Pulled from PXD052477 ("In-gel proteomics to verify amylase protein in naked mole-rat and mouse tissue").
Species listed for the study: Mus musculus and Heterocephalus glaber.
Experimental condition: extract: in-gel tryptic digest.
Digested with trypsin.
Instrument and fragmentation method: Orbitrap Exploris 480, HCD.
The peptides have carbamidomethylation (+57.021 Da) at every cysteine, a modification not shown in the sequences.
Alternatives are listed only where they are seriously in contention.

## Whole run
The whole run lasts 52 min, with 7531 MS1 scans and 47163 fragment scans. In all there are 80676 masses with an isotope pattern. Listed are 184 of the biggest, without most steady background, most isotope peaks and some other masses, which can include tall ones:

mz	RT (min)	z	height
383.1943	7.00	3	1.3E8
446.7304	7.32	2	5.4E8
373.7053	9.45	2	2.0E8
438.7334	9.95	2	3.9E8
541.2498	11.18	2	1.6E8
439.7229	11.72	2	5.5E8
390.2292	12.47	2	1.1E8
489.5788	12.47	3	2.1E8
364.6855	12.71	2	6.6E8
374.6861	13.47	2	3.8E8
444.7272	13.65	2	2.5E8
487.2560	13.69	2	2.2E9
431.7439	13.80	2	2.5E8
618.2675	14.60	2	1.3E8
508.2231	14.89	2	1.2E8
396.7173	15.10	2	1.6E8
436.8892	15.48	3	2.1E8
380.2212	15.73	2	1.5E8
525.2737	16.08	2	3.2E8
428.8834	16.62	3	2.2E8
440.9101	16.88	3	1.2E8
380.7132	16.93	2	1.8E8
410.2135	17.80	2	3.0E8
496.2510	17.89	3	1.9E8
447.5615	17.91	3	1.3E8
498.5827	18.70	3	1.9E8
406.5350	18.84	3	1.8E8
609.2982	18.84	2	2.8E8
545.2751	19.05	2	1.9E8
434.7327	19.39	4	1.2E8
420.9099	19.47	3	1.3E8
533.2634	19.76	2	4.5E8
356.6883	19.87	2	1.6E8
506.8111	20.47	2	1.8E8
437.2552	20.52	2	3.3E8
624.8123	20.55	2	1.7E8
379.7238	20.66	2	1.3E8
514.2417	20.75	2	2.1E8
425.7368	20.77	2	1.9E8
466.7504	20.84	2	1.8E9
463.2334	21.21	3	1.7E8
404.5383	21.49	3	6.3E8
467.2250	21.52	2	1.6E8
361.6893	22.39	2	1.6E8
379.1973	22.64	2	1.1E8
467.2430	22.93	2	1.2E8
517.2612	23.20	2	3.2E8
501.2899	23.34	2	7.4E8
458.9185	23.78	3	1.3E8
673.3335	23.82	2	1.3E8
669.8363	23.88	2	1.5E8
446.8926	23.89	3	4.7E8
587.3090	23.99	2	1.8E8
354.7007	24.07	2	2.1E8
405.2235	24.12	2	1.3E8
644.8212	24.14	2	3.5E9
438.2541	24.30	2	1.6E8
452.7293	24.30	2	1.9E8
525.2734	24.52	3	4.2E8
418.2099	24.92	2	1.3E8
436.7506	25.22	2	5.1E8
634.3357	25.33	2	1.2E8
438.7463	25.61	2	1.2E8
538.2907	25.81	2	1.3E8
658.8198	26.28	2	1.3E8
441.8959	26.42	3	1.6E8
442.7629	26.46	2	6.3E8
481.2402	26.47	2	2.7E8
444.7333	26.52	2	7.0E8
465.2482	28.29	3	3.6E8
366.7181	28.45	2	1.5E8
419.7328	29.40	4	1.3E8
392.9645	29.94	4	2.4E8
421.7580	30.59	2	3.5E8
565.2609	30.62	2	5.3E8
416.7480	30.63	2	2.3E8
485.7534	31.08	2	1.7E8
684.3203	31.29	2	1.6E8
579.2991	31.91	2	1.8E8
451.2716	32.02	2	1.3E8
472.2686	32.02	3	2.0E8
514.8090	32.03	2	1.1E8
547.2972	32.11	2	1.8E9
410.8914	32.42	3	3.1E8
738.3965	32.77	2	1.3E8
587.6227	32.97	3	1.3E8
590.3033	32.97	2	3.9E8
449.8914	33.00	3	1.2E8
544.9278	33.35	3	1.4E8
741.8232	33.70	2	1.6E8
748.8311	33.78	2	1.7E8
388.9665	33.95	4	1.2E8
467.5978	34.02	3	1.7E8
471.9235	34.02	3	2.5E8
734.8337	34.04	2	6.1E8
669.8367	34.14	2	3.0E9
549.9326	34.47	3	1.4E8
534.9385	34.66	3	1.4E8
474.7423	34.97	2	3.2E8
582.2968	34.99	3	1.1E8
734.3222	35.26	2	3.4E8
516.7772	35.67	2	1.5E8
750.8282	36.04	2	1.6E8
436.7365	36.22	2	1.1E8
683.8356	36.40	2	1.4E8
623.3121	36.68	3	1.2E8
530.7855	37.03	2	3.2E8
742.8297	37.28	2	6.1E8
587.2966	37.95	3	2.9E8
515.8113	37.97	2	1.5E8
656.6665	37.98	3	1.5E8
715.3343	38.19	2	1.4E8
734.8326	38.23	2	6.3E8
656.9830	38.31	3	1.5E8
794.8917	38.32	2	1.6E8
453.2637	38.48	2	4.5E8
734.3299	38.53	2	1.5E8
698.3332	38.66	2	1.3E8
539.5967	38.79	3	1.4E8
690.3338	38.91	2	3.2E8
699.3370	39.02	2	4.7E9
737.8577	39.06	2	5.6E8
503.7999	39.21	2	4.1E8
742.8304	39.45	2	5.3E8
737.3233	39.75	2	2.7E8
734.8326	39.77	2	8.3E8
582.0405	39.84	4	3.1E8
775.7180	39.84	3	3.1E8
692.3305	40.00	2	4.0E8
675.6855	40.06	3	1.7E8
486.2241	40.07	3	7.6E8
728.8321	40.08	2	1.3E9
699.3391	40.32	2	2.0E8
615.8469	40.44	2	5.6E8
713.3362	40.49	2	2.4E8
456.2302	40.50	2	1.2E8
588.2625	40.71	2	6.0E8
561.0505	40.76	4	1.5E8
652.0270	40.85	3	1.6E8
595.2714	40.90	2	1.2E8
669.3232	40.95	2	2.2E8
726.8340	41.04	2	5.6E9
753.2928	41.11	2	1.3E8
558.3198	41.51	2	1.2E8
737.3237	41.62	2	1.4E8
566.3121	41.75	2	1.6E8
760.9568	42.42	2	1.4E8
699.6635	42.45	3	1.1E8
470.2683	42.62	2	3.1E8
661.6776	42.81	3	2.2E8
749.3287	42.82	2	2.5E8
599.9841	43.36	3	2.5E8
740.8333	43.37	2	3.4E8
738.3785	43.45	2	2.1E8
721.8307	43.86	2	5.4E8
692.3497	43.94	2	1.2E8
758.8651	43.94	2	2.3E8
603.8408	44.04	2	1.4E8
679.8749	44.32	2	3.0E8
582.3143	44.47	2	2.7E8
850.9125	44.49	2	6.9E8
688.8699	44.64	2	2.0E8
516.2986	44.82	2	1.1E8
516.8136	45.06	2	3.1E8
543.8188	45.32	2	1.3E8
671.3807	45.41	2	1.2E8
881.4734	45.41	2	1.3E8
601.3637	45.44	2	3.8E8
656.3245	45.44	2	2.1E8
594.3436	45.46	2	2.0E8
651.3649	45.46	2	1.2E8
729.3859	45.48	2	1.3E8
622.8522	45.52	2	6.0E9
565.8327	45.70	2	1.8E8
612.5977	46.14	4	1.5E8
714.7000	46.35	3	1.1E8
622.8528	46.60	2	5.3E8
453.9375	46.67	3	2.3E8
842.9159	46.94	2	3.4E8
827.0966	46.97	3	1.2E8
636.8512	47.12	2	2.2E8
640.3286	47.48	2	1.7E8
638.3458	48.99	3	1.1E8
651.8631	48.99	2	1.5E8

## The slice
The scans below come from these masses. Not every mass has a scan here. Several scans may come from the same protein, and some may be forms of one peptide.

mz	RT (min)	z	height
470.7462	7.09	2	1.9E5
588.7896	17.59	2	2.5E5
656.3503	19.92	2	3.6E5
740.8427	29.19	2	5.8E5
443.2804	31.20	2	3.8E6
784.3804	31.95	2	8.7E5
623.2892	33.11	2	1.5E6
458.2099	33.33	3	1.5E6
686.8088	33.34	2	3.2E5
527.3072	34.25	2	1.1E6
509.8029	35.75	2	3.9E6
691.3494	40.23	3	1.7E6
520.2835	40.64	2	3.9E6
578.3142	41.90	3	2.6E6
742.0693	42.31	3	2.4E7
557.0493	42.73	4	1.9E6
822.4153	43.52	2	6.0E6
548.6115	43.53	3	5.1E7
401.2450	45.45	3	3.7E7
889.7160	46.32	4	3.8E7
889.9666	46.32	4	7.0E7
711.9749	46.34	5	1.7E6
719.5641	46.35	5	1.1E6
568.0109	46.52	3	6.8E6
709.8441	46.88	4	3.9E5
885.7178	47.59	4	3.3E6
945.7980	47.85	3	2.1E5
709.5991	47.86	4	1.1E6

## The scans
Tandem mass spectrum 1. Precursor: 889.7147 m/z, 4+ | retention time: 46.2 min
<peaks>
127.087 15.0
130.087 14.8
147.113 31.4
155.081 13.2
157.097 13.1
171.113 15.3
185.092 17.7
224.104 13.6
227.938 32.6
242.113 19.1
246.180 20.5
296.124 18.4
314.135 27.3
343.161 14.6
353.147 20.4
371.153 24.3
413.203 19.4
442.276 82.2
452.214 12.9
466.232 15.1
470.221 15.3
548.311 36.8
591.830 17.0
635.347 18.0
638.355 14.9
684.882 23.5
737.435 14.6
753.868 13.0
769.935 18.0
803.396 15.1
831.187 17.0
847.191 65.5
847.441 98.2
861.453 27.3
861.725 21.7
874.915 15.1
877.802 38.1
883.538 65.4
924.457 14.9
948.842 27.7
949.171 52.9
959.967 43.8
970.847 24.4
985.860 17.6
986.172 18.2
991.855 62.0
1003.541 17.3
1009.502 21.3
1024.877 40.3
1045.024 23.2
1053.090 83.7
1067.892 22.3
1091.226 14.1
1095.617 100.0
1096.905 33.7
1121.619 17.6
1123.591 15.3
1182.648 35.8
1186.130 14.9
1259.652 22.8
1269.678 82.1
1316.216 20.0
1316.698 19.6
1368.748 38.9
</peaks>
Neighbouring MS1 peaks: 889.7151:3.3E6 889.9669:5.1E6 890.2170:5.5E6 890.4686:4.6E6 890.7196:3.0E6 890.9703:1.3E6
Peaks accounted for:
y1: 147.113
y2: 246.180
y8: 883.538
y8^2+: 442.276
y10: 1095.617
y10^2+: 548.311
y11: 1182.648
y11^2+: 591.830
y12: 1269.678
y12^2+: 635.347
y13: 1368.748
y13^2+: 684.882
y15^2+: 769.935
y21^2+: 1053.090
y22^2+: 1121.619
y23^2+: 1186.130
y24^2+: 1259.652
y25^2+: 1316.216
y25^3+: 877.802
y27^3+: 948.842
y28^3+: 991.855
y29^3+: 1024.877
y30^3+: 1067.892
y31^3+: 1096.905
y32^4+: 847.191
y33^4+: 861.453
b2: 171.113
b18^2+: 959.967
b19^2+: 1009.502
b20^2+: 1045.024
y1-NH3: 130.087
b5-H2O: 466.232
internal GP-CO: 127.087
internal GP: 155.081
internal PS-CO: 157.097
internal PS: 185.092
internal GPS-H2O: 224.104
internal GPS: 242.113
internal PSE-H2O: 296.124
internal PSE: 314.135
internal VEN: 343.161
internal PSEV: 413.203
y32^4+ isotope: 847.441
y27^3+ isotope: 949.171
Likeliest peptide: IGPSEVENVLM[Oxidation]EHPAVAEVAVVSSPDPVRGEVVK 99%

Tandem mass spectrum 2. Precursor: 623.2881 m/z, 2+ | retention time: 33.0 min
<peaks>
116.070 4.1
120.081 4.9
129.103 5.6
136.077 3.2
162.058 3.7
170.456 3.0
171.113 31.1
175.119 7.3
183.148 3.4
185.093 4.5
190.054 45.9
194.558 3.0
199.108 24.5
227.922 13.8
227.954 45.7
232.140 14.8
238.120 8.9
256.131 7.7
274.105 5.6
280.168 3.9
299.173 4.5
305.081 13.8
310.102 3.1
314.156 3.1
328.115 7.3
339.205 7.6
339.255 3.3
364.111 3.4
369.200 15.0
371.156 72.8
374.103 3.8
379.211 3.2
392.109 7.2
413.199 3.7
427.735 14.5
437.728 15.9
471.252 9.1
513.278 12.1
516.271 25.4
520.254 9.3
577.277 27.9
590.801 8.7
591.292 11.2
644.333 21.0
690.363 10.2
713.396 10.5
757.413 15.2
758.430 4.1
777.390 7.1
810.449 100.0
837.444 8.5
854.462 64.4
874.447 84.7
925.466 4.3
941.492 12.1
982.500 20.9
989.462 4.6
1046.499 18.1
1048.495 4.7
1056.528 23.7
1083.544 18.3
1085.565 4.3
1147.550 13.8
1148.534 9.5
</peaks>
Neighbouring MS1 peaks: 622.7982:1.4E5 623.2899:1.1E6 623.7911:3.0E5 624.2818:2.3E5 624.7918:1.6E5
Peaks accounted for:
y1: 175.119
y2: 232.140
y3: 369.200
y4: 516.271
y5: 644.333
y6: 757.413
y6^2+: 379.211
y7: 854.462
y7^2+: 427.735
y8: 941.492
y8^2+: 471.252
y9: 1056.528
b1: 190.054
b2: 305.081
b3: 392.109
y5-NH3^2+: 314.156
y7-NH3: 837.444
y9-NH3^2+: 520.254
b3-CH4SO: 328.115
b3-H2O: 374.103
a1: 162.058
a3: 364.111
parent-CH4SO^2+: 591.292
internal PLQ: 339.205
imm(F): 120.081
Likeliest peptide: [Acetyl]-M[Oxidation]DSPLQFHGR 99%

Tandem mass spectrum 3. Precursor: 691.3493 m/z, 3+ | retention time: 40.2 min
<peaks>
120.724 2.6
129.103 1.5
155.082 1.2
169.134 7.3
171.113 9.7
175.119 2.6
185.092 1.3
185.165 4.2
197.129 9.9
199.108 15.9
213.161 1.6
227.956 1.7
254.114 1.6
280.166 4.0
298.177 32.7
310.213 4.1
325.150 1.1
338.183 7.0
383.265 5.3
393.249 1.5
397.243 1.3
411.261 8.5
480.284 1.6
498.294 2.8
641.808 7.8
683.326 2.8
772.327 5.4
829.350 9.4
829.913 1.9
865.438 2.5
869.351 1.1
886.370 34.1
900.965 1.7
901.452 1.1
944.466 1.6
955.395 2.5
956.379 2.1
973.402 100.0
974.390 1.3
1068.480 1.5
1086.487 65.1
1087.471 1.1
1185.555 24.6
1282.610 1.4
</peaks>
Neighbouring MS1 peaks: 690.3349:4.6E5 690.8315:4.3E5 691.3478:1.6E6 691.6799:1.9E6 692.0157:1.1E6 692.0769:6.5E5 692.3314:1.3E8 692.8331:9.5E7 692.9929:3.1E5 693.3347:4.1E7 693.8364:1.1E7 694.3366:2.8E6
Peaks accounted for:
y1: 175.119
y13^2+: 829.913
y14^2+: 865.438
y15^2+: 900.965
y16^2+: 944.466
b2: 185.092
b3-H2O: 254.114
b4-H2O: 325.150
Likeliest peptide: [Acetyl]-AASAASSEHFEKLHEIFR 90%

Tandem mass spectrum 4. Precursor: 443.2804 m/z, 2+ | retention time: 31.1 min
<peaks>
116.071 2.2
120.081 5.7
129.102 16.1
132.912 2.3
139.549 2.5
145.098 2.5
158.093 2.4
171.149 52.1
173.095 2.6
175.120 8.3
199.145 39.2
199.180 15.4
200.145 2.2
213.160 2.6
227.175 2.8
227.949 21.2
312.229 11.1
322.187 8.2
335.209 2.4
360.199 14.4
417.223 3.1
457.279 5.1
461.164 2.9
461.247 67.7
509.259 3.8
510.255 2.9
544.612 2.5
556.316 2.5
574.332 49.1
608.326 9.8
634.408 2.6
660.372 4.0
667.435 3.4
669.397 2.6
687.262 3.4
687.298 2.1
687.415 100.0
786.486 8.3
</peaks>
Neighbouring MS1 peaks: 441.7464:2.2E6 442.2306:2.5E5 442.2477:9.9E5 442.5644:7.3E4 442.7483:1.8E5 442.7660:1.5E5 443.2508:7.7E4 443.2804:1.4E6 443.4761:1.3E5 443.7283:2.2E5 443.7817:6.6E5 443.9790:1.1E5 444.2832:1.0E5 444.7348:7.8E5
Peaks accounted for:
y1: 175.120
y4: 360.199
y5: 461.247
y6: 574.332
y7: 687.415
y8: 786.486
b2: 199.145
b3: 312.229
y1-NH3: 158.093
y6-H2O: 556.316
y7-H2O^2+: 335.209
a2: 171.149
internal LI-CO: 199.180
internal VL: 213.160
internal LI: 227.175
Likeliest peptide: VVLITGAGR 99%

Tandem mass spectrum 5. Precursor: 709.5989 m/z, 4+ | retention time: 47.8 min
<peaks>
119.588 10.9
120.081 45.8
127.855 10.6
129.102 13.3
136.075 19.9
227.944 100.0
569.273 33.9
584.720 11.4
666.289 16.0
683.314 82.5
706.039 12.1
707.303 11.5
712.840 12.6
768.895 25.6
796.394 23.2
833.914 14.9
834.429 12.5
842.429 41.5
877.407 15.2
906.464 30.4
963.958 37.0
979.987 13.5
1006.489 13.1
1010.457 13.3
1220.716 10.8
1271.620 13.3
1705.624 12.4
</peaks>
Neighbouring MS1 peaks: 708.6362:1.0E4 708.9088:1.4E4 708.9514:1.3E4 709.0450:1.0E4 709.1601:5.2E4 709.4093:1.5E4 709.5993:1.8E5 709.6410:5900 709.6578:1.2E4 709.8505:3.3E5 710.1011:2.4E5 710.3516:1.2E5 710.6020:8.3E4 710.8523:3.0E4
Peaks accounted for:
y5: 569.273
y6: 683.314
y7: 796.394
y14^2+: 768.895
y15^2+: 842.429
y16^2+: 906.464
y17^2+: 979.987
b8: 877.407
b17^2+: 963.958
y6-NH3: 666.289
y9-H2O: 1006.489
y15-NH3^2+: 833.914
imm(F): 120.081
imm(Y): 136.075
Likeliest peptide: GIKDQDGYFQFLGRADDIINSSGYR 90%

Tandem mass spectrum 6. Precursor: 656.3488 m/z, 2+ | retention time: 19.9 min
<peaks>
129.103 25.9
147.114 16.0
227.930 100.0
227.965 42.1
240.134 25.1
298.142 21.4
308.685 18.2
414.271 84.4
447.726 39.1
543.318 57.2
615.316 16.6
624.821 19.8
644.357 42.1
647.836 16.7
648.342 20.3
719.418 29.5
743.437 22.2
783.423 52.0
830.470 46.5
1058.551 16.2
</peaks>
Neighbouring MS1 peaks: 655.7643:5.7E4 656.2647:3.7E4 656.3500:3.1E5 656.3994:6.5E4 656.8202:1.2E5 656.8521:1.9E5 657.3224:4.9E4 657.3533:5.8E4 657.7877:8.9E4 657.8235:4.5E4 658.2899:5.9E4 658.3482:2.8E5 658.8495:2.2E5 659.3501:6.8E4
Peaks accounted for:
y1: 147.114
y5: 543.318
y6: 644.357
y7: 743.437
y8: 830.470
b2: 240.134
y1-H2O: 129.103
parent-NH3^2+: 647.836
internal PEA: 298.142
parent-NH3^2+ isotope: 648.342
Likeliest peptide: [Gln->pyro-Glu]-QKNQSVTPEAVK 95%

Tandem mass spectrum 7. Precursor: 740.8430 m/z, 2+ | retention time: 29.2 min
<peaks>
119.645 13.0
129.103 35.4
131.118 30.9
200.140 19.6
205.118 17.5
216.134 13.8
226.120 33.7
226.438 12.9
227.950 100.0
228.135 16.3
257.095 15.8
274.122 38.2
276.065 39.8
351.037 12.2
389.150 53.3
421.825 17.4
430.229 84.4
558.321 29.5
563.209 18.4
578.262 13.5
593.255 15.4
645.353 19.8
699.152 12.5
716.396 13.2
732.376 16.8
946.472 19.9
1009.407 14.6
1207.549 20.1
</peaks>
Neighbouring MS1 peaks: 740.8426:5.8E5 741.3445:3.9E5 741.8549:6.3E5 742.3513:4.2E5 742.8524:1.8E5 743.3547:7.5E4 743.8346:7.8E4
Peaks accounted for:
y2: 205.118
y4: 430.229
y5: 558.321
y6: 645.353
y7: 716.396
y11: 1207.549
b2: 274.122
b3: 389.150
Likeliest peptide: ICDFDNASKPQSV 99%

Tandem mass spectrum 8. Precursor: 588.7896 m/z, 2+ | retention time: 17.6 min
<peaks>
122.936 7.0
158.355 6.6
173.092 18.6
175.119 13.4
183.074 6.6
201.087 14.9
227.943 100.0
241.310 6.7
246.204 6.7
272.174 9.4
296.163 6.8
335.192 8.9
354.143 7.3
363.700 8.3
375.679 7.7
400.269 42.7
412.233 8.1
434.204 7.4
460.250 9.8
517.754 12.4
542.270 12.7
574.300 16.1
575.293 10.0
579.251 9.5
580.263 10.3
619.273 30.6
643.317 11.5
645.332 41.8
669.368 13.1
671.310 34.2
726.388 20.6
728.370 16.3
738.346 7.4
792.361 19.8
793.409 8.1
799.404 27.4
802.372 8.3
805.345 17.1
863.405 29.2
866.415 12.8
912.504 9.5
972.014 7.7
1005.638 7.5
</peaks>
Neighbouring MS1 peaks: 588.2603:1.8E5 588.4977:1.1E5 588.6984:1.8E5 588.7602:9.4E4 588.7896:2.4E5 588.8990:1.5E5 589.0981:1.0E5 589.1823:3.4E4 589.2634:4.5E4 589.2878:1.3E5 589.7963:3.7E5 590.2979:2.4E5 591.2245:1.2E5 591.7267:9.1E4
Peaks accounted for:
y1: 175.119
y2: 272.174
y4: 460.250
y5: 574.300
y6: 645.332
y7: 792.361
y8: 863.405
b2: 201.087
y7-CH4SO: 728.370
y8-CH4SO: 799.404
b2-H2O: 183.074
b3-H2O: 296.163
a2: 173.092
Likeliest peptide: EALAM[Oxidation]ANSTPR 99%

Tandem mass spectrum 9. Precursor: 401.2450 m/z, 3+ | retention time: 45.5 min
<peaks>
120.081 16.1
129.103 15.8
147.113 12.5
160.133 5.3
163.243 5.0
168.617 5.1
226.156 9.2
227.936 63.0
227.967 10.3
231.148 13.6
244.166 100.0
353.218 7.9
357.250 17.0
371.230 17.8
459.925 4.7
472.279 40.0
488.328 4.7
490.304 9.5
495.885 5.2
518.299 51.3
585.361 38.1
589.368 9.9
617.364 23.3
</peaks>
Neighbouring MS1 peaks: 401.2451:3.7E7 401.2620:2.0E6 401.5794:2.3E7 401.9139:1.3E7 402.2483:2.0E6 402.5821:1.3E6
Peaks accounted for:
y1: 147.113
y2: 244.166
y3: 357.250
y4: 472.279
y5: 585.361
b3: 371.230
b4: 518.299
b5: 617.364
y1-H2O: 129.103
y2-H2O: 226.156
b3-H2O: 353.218
a4: 490.304
a5: 589.368
imm(F): 120.081
Likeliest peptide: KLEFVLDLPK 99%

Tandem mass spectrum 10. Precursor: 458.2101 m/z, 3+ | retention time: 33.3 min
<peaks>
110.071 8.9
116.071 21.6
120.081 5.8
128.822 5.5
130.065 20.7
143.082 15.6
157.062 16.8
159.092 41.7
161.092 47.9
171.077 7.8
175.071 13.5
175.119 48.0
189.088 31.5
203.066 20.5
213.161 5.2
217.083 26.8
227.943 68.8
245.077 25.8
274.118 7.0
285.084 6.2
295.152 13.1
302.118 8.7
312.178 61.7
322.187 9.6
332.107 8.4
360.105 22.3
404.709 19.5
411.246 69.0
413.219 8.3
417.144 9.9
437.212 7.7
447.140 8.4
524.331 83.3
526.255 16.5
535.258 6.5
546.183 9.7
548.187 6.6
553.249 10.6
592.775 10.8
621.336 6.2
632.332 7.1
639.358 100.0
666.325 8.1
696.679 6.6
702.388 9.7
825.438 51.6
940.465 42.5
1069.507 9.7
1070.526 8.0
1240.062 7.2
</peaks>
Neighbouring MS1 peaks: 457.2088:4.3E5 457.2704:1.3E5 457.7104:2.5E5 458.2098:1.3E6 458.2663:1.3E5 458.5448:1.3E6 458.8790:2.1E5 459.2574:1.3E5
Peaks accounted for:
y1: 175.119
y2: 312.178
y3: 411.246
y4: 524.331
y5: 639.358
y6: 825.438
y6^2+: 413.219
y7: 940.465
y8: 1069.507
y8^2+: 535.258
y9^2+: 592.775
b2: 189.088
b5: 548.187
y2-NH3: 295.152
y6-NH3^2+: 404.709
y8-H2O^2+: 526.255
b2-H2O: 171.077
a2: 161.092
internal SD-CO: 175.071
internal SD: 203.066
internal LV: 213.161
internal DE-CO: 217.083
internal DE: 245.077
internal SDE: 332.107
internal DED: 360.105
internal DWD: 417.144
internal SDED: 447.140
internal DEDW: 546.183
imm(H): 110.071
imm(W): 159.092
Likeliest peptide: TSDEDWDLVHR 99%

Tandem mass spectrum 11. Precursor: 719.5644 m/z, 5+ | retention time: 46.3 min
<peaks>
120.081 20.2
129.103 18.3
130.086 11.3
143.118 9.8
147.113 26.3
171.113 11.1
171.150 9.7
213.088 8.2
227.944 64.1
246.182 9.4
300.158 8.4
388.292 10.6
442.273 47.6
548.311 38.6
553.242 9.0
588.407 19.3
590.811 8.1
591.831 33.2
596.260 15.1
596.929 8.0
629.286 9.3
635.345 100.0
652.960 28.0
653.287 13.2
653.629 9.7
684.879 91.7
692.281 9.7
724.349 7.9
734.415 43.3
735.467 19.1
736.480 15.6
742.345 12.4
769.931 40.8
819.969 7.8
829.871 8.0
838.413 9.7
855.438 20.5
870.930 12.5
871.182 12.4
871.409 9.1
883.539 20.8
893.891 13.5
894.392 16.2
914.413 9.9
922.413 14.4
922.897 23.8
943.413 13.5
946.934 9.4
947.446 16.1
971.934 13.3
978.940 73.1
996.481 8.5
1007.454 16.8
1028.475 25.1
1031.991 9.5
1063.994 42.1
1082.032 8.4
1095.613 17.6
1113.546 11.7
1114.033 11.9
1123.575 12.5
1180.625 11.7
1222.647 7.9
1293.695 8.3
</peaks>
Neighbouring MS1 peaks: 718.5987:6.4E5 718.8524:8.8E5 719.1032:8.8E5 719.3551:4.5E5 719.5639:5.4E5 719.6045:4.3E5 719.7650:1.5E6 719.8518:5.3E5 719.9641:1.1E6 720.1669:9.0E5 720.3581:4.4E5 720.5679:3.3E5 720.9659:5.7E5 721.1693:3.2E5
Peaks accounted for:
y1: 147.113
y2: 246.182
y8: 883.539
y8^2+: 442.273
y10: 1095.613
y10^2+: 548.311
y11^2+: 591.831
y12^2+: 635.345
y13^2+: 684.879
y14^2+: 734.415
y15^2+: 769.931
b2: 171.113
b17^2+: 914.413
b18^2+: 978.940
b19^2+: 1028.475
b20^2+: 1063.994
y1-H2O: 129.103
y1-NH3: 130.086
a2: 143.118
internal PD: 213.088
internal VAE: 300.158
Likeliest peptide: IGPSEVENVLM[Oxidation]EHPAVAEVAVVSSPDPVRGEVVK, carrying a calcium ion in place of two protons (+37.947 Da) at an undetermined site 35%

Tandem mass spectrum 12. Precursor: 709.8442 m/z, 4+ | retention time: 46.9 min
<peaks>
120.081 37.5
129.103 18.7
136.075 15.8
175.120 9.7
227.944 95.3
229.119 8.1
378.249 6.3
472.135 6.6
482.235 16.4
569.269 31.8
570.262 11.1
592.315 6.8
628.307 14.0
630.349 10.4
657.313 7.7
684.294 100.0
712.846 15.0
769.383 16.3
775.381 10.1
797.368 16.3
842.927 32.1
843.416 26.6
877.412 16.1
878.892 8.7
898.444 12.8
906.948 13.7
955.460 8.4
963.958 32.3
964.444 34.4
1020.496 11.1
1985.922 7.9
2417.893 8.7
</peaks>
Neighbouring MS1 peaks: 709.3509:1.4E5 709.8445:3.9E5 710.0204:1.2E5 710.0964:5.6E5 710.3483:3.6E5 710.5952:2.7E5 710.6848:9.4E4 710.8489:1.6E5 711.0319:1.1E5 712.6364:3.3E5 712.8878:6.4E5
Compared with scan 5, the neutral mass is about 0.98 Da heavier. The peaks in common include that scan's b8, b17^2+ and y5. Moved by the same mass, divided by the ion's charge: that scan's y6 to 684.294, y7 to 797.368, y14^2+ to 769.383, y15^2+ to 842.927, y16^2+ to 906.948.
Peaks accounted for:
y1: 175.120
y4: 482.235
y5: 569.269
y6: 684.294
y7: 797.368
y13^2+: 712.846
y14^2+: 769.383
y15^2+: 842.927
y16^2+: 906.948
b6: 657.313
b8: 877.412
b17^2+: 963.958
b18^2+: 1020.496
y16-NH3^2+: 898.444
internal DI: 229.119
imm(F): 120.081
imm(Y): 136.075
Likeliest peptide: GIKDQDGYFQFLGRADDIIN[Deamidated]SSGYR 99%

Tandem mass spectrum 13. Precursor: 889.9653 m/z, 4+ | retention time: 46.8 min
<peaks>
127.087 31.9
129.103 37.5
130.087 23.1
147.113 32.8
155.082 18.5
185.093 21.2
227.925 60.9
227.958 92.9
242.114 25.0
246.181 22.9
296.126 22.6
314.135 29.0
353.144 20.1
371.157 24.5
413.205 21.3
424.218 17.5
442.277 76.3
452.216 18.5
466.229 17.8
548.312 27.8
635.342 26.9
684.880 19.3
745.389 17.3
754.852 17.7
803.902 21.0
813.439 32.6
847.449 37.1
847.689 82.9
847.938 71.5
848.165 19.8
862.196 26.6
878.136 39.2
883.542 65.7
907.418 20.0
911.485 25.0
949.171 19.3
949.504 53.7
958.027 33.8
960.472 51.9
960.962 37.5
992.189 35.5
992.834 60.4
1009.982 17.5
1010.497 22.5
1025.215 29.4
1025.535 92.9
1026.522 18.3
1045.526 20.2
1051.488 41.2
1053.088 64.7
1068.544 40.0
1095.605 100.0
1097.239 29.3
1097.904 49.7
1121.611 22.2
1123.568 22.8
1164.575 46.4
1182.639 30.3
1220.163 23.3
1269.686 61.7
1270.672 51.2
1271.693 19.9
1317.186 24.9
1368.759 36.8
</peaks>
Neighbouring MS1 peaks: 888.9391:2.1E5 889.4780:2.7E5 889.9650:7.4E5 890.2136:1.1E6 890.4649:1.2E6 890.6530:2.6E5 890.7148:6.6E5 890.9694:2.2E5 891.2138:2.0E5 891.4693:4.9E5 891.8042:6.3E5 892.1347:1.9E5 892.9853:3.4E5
Peaks accounted for:
y1: 147.113
y2: 246.181
y8: 883.542
y8^2+: 442.277
y10: 1095.605
y10^2+: 548.312
y11: 1182.639
y12: 1269.686
y12^2+: 635.342
y13: 1368.759
y13^2+: 684.880
y21^2+: 1053.088
y22^2+: 1121.611
y1-H2O: 129.103
y1-NH3: 130.087
b5-H2O: 466.229
internal GPS: 242.114
internal PSE-H2O: 296.126
internal PSE: 314.135
internal GPSE: 371.157
internal PSEV: 413.205
Likeliest peptide: IGPSEVENVLM[Oxidation]EHPAVAEVAVVSSPDPVRGEVVK at M+1 50% / IGPSEVEN[Deamidated]VLM[Oxidation]EHPAVAEVAVVSSPDPVRGEVVK 35%

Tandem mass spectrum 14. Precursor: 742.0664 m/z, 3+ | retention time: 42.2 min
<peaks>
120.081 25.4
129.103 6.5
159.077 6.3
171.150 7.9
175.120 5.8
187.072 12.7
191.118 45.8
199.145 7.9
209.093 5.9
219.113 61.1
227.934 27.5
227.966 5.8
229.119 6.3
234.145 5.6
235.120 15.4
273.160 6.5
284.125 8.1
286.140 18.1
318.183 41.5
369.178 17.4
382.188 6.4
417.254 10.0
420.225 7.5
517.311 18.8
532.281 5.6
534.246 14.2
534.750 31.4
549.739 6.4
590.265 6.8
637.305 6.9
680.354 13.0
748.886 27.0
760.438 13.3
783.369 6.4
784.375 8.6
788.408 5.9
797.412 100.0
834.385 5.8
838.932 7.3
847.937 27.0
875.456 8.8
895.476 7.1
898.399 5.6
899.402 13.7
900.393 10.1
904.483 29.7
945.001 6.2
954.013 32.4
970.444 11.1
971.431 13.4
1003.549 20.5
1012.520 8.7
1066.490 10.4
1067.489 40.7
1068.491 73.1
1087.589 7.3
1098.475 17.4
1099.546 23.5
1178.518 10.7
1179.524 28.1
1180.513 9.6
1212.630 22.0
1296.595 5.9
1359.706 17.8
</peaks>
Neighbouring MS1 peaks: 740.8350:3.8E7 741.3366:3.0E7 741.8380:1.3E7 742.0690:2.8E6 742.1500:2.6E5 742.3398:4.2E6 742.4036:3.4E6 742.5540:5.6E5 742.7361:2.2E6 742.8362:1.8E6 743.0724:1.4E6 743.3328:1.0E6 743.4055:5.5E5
Peaks accounted for:
y1: 175.120
y4: 517.311
y6: 760.438
y7: 875.456
y8: 1012.520
y9: 1099.546
y10: 1212.630
y11: 1359.706
y11^2+: 680.354
y12^2+: 748.886
y13^2+: 797.412
y14^2+: 847.937
y15^2+: 904.483
y16^2+: 954.013
y17^2+: 1003.549
b2: 219.113
b3: 318.183
b4: 417.254
y14-H2O^2+: 838.932
y15-H2O^2+: 895.476
y16-H2O^2+: 945.001
a2: 191.118
internal VV-CO: 171.150
internal VV: 199.145
internal PH: 235.120
internal PHF: 382.188
imm(F): 120.081
Likeliest peptide: AFVVLTPHFLSHDKDQLTR 99%

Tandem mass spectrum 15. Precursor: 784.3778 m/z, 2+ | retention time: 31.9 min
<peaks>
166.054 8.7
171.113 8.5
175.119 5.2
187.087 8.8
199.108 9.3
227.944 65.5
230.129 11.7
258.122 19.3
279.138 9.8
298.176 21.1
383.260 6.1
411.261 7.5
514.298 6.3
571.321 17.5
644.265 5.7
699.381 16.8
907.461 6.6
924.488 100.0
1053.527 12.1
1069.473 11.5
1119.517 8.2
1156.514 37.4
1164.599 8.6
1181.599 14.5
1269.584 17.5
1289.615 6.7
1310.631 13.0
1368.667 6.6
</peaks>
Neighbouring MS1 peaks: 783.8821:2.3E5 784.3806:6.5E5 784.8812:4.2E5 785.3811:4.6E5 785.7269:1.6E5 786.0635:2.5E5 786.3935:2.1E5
Peaks accounted for:
y1: 175.119
y4: 514.298
y5: 571.321
y7: 699.381
y9: 924.488
y10: 1053.527
y11: 1181.599
y12: 1310.631
b2: 258.122
b5: 644.265
y9-NH3: 907.461
a2: 230.129
Likeliest peptide: AWEQEPQGAGPELR 99%

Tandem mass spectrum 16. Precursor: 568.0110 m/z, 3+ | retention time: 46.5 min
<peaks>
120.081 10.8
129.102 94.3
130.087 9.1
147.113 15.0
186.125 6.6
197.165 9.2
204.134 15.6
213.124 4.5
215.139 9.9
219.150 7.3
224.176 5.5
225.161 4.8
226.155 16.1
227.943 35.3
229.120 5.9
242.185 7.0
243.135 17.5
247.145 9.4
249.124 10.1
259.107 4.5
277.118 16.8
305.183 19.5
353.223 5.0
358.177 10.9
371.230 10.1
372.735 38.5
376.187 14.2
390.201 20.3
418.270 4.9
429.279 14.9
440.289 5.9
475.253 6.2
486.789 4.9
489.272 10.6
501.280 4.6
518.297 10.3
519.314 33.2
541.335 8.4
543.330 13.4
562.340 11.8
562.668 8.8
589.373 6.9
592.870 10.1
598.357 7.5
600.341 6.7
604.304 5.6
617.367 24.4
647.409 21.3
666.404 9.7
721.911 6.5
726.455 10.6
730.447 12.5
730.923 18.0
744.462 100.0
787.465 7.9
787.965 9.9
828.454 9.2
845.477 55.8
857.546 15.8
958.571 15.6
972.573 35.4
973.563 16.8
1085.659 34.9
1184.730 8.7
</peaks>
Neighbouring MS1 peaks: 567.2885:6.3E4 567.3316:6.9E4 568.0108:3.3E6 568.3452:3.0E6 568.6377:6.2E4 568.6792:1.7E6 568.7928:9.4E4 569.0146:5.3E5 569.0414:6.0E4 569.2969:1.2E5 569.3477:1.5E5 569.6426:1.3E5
Relative to scan 9, the neutral mass is about 500.30 Da heavier. The peaks in common include that scan's b3, b4, b5 and y1. Moved by the same mass: scan 9's y2 to 744.462 (y7 here), y3 to 857.546 (y8 here), y4 to 972.573 (y9 here), y5 to 1085.659 (y10 here).
Peaks accounted for:
y1: 147.113
y2: 204.134
y3: 305.183
y4: 418.270
y5: 519.314
y6: 647.409
y7: 744.462
y7^2+: 372.735
y8: 857.546
y8^2+: 429.279
y9: 972.573
y9^2+: 486.789
y10: 1085.659
y10^2+: 543.330
y11: 1184.730
y11^2+: 592.870
y12^2+: 666.404
y13^2+: 730.923
y14^2+: 787.465
b2: 242.185
b3: 371.230
b4: 518.297
b5: 617.367
b6: 730.447
b7: 845.477
b8: 958.571
y1-H2O: 129.102
y1-NH3: 130.087
y2-H2O: 186.125
y7-H2O: 726.455
y13-H2O^2+: 721.911
b2-H2O: 224.176
b2-NH3: 225.161
b3-H2O: 353.223
b5-NH3: 600.341
b7-NH3: 828.454
a5: 589.373
parent-NH3^3+: 562.340
internal TI: 215.139
internal FV-CO: 219.150
internal PK: 226.155
internal LD: 229.120
internal LE: 243.135
internal FV: 247.145
internal EF-CO: 249.124
internal EF-H2O: 259.107
internal EF: 277.118
internal EFV-H2O: 358.177
internal EFV: 376.187
internal LEF: 390.201
internal LPKT: 440.289
internal FVLD: 475.253
internal LEFV: 489.272
internal PKTIT: 541.335
internal PKTITG: 598.357
imm(F): 120.081
y14^2+ isotope: 787.965
Likeliest peptide: KLEFVLDLPKTITGK 99%

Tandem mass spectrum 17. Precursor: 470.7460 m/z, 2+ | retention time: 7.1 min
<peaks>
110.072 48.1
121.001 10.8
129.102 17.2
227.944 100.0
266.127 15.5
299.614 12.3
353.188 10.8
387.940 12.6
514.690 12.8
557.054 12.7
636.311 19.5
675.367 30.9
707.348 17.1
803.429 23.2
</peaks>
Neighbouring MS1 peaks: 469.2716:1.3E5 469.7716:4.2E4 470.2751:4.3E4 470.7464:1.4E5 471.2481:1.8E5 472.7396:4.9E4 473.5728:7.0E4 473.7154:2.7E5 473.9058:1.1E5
Peaks accounted for:
y6: 675.367
y7: 803.429
b2: 266.127
b5: 636.311
b6: 707.348
y1-H2O: 129.102
imm(H): 110.072
Likeliest peptide: HQLQEASK 99%

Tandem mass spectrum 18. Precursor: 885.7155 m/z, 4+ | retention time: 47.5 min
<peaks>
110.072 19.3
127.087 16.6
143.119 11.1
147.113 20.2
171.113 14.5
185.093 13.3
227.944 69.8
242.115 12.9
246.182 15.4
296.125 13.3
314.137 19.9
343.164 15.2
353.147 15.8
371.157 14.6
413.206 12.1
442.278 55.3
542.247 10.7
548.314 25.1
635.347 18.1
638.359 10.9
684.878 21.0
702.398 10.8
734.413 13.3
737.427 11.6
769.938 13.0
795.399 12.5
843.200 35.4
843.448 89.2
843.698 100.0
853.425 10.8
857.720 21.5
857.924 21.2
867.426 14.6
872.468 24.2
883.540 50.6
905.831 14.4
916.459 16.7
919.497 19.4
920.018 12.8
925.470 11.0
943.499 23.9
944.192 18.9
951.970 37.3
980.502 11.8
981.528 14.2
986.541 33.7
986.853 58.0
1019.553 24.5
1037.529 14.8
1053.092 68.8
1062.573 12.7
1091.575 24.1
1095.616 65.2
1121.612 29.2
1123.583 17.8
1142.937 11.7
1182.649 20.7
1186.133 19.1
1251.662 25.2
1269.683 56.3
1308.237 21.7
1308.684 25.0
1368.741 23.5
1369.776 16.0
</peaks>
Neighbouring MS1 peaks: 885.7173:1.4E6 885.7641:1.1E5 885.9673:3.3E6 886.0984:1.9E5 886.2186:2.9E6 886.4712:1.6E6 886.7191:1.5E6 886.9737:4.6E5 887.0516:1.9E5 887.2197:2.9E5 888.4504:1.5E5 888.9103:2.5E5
Compared with scan 1, this peptide measures about 16.00 Da lighter. Recurring here: that scan's y12, y12^2+, y13, y13^2+, y15^2+, y21^2+, y22^2+ and y23^2+. Shifted by that mass, divided by the ion's charge: scan 1's b18^2+ to 951.970, y24^2+ to 1251.662, y25^3+ to 872.468, y27^3+ to 943.499, y29^3+ to 1019.553.
Peaks accounted for:
y1: 147.113
y2: 246.182
y8: 883.540
y8^2+: 442.278
y10: 1095.616
y10^2+: 548.314
y11: 1182.649
y12: 1269.683
y12^2+: 635.347
y13: 1368.741
y13^2+: 684.878
y14^2+: 734.413
y15^2+: 769.938
y18^2+: 919.497
y21^2+: 1053.092
y21^3+: 702.398
y22^2+: 1121.612
y23^2+: 1186.133
y24^2+: 1251.662
y25^3+: 872.468
y27^3+: 943.499
y29^3+: 1019.553
y30^3+: 1062.573
y31^3+: 1091.575
y33^3+: 1142.937
b2: 171.113
b9: 925.470
b18^2+: 951.970
y9-NH3: 981.528
a2: 143.119
internal PS: 185.093
internal GPS: 242.115
internal PSE-H2O: 296.125
internal PSE: 314.137
internal VEN: 343.164
internal GPSE: 371.157
internal PSEV: 413.206
internal PSEVE: 542.247
imm(H): 110.072
Likeliest peptide: IGPSEVENVLMEHPAVAEVAVVSSPDPVRGEVVK 99%

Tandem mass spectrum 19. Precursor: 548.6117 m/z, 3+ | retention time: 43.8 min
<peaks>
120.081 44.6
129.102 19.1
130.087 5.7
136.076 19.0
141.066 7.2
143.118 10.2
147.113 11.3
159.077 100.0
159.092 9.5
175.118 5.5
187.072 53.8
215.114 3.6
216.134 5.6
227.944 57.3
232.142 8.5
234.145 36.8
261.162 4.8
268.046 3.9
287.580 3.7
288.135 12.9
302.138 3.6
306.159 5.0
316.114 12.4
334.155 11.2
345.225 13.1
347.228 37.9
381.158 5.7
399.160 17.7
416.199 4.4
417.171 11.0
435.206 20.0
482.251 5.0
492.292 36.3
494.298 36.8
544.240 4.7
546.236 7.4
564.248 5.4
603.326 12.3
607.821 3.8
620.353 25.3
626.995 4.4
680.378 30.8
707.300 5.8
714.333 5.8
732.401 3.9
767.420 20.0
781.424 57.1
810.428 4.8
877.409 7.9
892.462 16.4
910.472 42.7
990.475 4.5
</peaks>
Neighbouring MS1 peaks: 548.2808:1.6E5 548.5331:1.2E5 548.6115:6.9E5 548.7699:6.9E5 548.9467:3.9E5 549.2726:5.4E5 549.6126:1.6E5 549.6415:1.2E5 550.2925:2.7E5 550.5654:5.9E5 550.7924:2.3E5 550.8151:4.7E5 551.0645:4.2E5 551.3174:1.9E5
Peaks accounted for:
y1: 175.118
y2: 232.142
y3: 345.225
y4: 492.292
y5: 620.353
y6: 767.420
b7: 714.333
b8: 877.409
y2-NH3: 215.114
y5-NH3: 603.326
a2: 143.118
imm(F): 120.081
imm(Y): 136.076
Likeliest peptide: GIKDQDGYFQFLGR 99%

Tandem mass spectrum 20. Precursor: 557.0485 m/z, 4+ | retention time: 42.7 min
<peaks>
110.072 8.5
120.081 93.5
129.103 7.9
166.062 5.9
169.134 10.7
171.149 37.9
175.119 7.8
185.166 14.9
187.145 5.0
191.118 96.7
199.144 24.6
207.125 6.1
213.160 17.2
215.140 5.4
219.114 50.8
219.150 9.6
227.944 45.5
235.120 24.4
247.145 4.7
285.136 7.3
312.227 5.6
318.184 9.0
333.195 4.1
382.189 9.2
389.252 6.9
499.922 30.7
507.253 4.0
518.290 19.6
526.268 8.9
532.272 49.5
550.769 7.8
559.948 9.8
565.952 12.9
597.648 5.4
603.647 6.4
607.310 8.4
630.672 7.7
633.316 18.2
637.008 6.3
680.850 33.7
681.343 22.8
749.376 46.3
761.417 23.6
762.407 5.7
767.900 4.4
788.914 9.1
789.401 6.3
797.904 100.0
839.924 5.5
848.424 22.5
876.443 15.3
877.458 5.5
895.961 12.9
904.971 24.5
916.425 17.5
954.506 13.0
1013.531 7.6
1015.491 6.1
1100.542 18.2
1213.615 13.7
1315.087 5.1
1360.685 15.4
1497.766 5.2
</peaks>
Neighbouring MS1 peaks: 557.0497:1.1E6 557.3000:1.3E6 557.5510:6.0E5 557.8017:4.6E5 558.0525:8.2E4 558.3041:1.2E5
Relative to scan 14, this peptide measures about 0.99 Da heavier. The peaks in common include scan 14's b2, b3 and y1. Moved by the same mass: that scan's y4 to 518.290, y6 to 761.417, y7 to 876.443, y9 to 1100.542, y10 to 1213.615.
Peaks accounted for:
y1: 175.119
y3: 389.252
y4: 518.290
y5: 633.316
y6: 761.417
y7: 876.443
y8^2+: 507.253
y9: 1100.542
y9^2+: 550.769
y10: 1213.615
y10^2+: 607.310
y11: 1360.685
y11^2+: 680.850
y12: 1497.766
y12^2+: 749.376
y12^3+: 499.922
y13^2+: 797.904
y13^3+: 532.272
y14^2+: 848.424
y14^3+: 565.952
y15^2+: 904.971
y15^3+: 603.647
y16^2+: 954.506
b2: 219.114
b3: 318.184
y13-NH3^2+: 789.401
y14-NH3^2+: 839.924
y15-H2O^2+: 895.961
a2: 191.118
internal VV-CO: 171.149
internal VL-CO: 185.166
internal LT-CO: 187.145
internal VV: 199.144
internal PH-CO: 207.125
internal VL: 213.160
internal LT: 215.140
internal FV-CO: 219.150
internal PH: 235.120
internal FV: 247.145
internal HF: 285.136
internal VVL: 312.227
internal PHF: 382.189
imm(H): 110.072
imm(F): 120.081
Likeliest peptide: AFVVLTPHFLSHDKDQ[Deamidated]LTR 98%

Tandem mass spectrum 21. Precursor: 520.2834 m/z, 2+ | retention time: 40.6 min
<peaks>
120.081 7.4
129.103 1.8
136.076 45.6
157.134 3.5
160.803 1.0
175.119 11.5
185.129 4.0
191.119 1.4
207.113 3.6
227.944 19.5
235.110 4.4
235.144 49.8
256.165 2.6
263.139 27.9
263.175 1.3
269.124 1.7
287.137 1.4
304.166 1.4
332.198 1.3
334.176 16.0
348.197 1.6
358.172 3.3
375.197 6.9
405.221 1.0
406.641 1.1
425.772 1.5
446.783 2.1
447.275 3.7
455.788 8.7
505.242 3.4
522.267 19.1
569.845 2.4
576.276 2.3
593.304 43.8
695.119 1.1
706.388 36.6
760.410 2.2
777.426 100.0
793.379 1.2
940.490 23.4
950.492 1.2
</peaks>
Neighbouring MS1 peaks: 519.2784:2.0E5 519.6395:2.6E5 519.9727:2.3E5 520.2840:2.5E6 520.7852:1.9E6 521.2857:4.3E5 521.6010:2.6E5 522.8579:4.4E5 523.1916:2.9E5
Peaks accounted for:
y1: 175.119
y3: 375.197
y4: 522.267
y5: 593.304
y6: 706.388
y7: 777.426
y8: 940.490
b2: 263.139
b3: 334.176
y2-NH3: 287.137
y3-NH3: 358.172
y4-NH3: 505.242
y5-NH3: 576.276
a2: 235.144
internal AL-CO: 157.134
internal AL: 185.129
internal YA-CO: 207.113
internal YA: 235.110
internal ALA: 256.165
internal LAF: 332.198
imm(F): 120.081
imm(Y): 136.076
Likeliest peptide: VYALAFAER 99%

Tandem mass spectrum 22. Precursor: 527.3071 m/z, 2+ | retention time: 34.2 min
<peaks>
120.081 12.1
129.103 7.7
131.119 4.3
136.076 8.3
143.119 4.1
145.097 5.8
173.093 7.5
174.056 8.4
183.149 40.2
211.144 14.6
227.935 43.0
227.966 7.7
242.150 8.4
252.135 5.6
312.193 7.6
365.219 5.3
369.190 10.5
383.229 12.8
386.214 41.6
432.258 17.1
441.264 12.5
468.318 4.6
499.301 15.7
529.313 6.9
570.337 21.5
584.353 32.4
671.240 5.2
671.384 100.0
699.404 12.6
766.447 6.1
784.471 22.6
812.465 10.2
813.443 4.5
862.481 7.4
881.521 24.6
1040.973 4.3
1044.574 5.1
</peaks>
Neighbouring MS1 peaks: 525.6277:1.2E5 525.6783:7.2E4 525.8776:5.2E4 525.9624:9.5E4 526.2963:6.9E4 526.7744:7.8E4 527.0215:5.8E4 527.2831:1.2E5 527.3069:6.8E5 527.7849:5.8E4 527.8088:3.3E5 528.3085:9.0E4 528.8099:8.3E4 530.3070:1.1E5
Peaks accounted for:
y4: 386.214
y5: 499.301
y6: 570.337
y7: 671.384
y8: 784.471
y9: 881.521
y9^2+: 441.264
b2: 173.093
b4: 383.229
y4-NH3: 369.190
y9-H2O^2+: 432.258
b3-H2O: 252.135
b4-H2O: 365.219
a2: 145.097
a3: 242.150
internal PL-CO: 183.149
internal PL: 211.144
internal TPL: 312.193
Likeliest peptide: ATPLTAIPGGR 99%

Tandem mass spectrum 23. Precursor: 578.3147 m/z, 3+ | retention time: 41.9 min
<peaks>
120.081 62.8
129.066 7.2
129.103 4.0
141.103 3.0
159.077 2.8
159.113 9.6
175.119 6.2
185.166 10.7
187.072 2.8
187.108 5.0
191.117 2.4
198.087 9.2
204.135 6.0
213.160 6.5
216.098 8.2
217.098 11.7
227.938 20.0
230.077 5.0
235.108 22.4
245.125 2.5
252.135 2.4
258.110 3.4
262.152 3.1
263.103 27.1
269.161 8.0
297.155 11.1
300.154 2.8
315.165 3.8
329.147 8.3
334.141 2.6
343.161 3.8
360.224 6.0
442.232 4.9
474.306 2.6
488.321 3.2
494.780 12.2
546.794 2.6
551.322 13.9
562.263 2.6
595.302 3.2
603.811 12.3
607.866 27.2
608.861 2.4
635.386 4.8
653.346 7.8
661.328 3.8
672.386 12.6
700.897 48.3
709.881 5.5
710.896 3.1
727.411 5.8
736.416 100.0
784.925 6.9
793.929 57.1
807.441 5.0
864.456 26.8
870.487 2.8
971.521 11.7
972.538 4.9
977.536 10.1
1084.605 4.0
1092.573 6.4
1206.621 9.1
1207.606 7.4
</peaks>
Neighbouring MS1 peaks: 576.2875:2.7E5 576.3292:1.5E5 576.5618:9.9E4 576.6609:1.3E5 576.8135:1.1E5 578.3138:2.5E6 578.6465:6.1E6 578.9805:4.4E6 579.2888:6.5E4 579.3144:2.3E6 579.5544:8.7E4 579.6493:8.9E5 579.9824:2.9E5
Peaks accounted for:
y2: 204.135
y4: 360.224
y5: 488.321
y6: 635.386
y8: 807.441
y9: 864.456
y10: 977.536
y11: 1092.573
y11^2+: 546.794
y12: 1206.621
y12^2+: 603.811
y13^2+: 653.346
y14^2+: 709.881
b2: 129.066
b3: 216.098
b4: 315.165
y1-H2O: 129.103
y2-NH3: 187.108
y12-NH3^2+: 595.302
y16-H2O^2+: 793.929
b3-H2O: 198.087
b4-H2O: 297.155
internal GGD: 230.077
internal VND: 329.147
internal NDL: 343.161
internal IVND: 442.232
imm(F): 120.081
Likeliest peptide: GASVIVNDLGGDFKGVGK 99%

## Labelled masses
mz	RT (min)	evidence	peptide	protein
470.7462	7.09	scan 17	HQLQEASK	Clustered mitochondria protein homolog (G5BCT5)
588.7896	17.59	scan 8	EALAM[Oxidation]ANSTPR	Aldh16a1
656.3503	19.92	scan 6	[Gln->pyro-Glu]-QKNQSVTPEAVK	HSD17B4
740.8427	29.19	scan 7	ICDFDNASKPQSV	HSD17B4
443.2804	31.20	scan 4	VVLITGAGR	HSD17B4
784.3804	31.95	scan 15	AWEQEPQGAGPELR	Aldh16a1
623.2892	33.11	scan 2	[Acetyl]-M[Oxidation]DSPLQFHGR	HSD17B4
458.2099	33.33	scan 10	TSDEDWDLVHR	HSD17B4
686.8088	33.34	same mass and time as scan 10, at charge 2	TSDEDWDLVHR	HSD17B4
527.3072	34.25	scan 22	ATPLTAIPGGR	VTI1B
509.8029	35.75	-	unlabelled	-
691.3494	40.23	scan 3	[Acetyl]-AASAASSEHFEKLHEIFR	VTI1B
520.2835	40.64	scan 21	VYALAFAER	HSD17B4
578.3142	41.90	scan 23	GASVIVNDLGGDFKGVGK	HSD17B4
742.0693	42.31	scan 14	AFVVLTPHFLSHDKDQLTR	ACSM2A
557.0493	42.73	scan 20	AFVVLTPHFLSHDKDQ[Deamidated]LTR	ACSM2A
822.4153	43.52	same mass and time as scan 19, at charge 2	GIKDQDGYFQFLGR	ACSM2A
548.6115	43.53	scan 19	GIKDQDGYFQFLGR	ACSM2A
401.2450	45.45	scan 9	KLEFVLDLPK	ACSM2A
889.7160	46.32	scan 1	IGPSEVENVLM[Oxidation]EHPAVAEVAVVSSPDPVRGEVVK	ACSM2A
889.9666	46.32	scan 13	IGPSEVENVLM[Oxidation]EHPAVAEVAVVSSPDPVRGEVVK at M+1 (uncertain)	ACSM2A
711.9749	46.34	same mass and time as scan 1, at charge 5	IGPSEVENVLM[Oxidation]EHPAVAEVAVVSSPDPVRGEVVK	ACSM2A
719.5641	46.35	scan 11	IGPSEVENVLM[Oxidation]EHPAVAEVAVVSSPDPVRGEVVK and a calcium ion in place of two protons (+37.947 Da), position not fixed by the fragments (only a guess)	ACSM2A, if the peptide is right
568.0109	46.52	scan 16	KLEFVLDLPKTITGK	ACSM2A
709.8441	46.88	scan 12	GIKDQDGYFQFLGRADDIIN[Deamidated]SSGYR	ACSM2A
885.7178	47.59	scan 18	IGPSEVENVLMEHPAVAEVAVVSSPDPVRGEVVK	ACSM2A
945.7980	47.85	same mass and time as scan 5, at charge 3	GIKDQDGYFQFLGRADDIINSSGYR	ACSM2A
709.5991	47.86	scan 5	GIKDQDGYFQFLGRADDIINSSGYR	ACSM2A

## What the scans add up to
- Scans 1, 5, 9, 12, 13, 14, 16, 18, 19 and 20: 6 peptides of medium-chain acyl-CoA ligase (ACSM2A, A0A0P6J0N2, Heterocephalus glaber). These scans cover residues 449-526 and 544-558 of its 578 residues. Scan 11 may belong here too.
- Scans 2, 4, 6, 7, 10, 21 and 23: 7 peptides of Peroxisomal multifunctional enzyme type 2 (HSD17B4, A0A0P6JHI0, Heterocephalus glaber). These scans cover residues 1-19, 24-50, 111-121, 259-270 and 276-288 of its 736 residues.
- Scans 3 and 22: 2 peptides of Vesicle transport through interaction with t-SNAREs homolog 1B (VTI1B, A0A0N8ESL0, Heterocephalus glaber). These scans cover residues 2-19 and 97-107 of its 232 residues.
- Scans 8 and 15: 2 peptides of Aldehyde dehydrogenase family 16 member A1 (Aldh16a1, A0AAX6QK24, Heterocephalus glaber). These scans cover residues 419-429 and 781-794 of its 809 residues.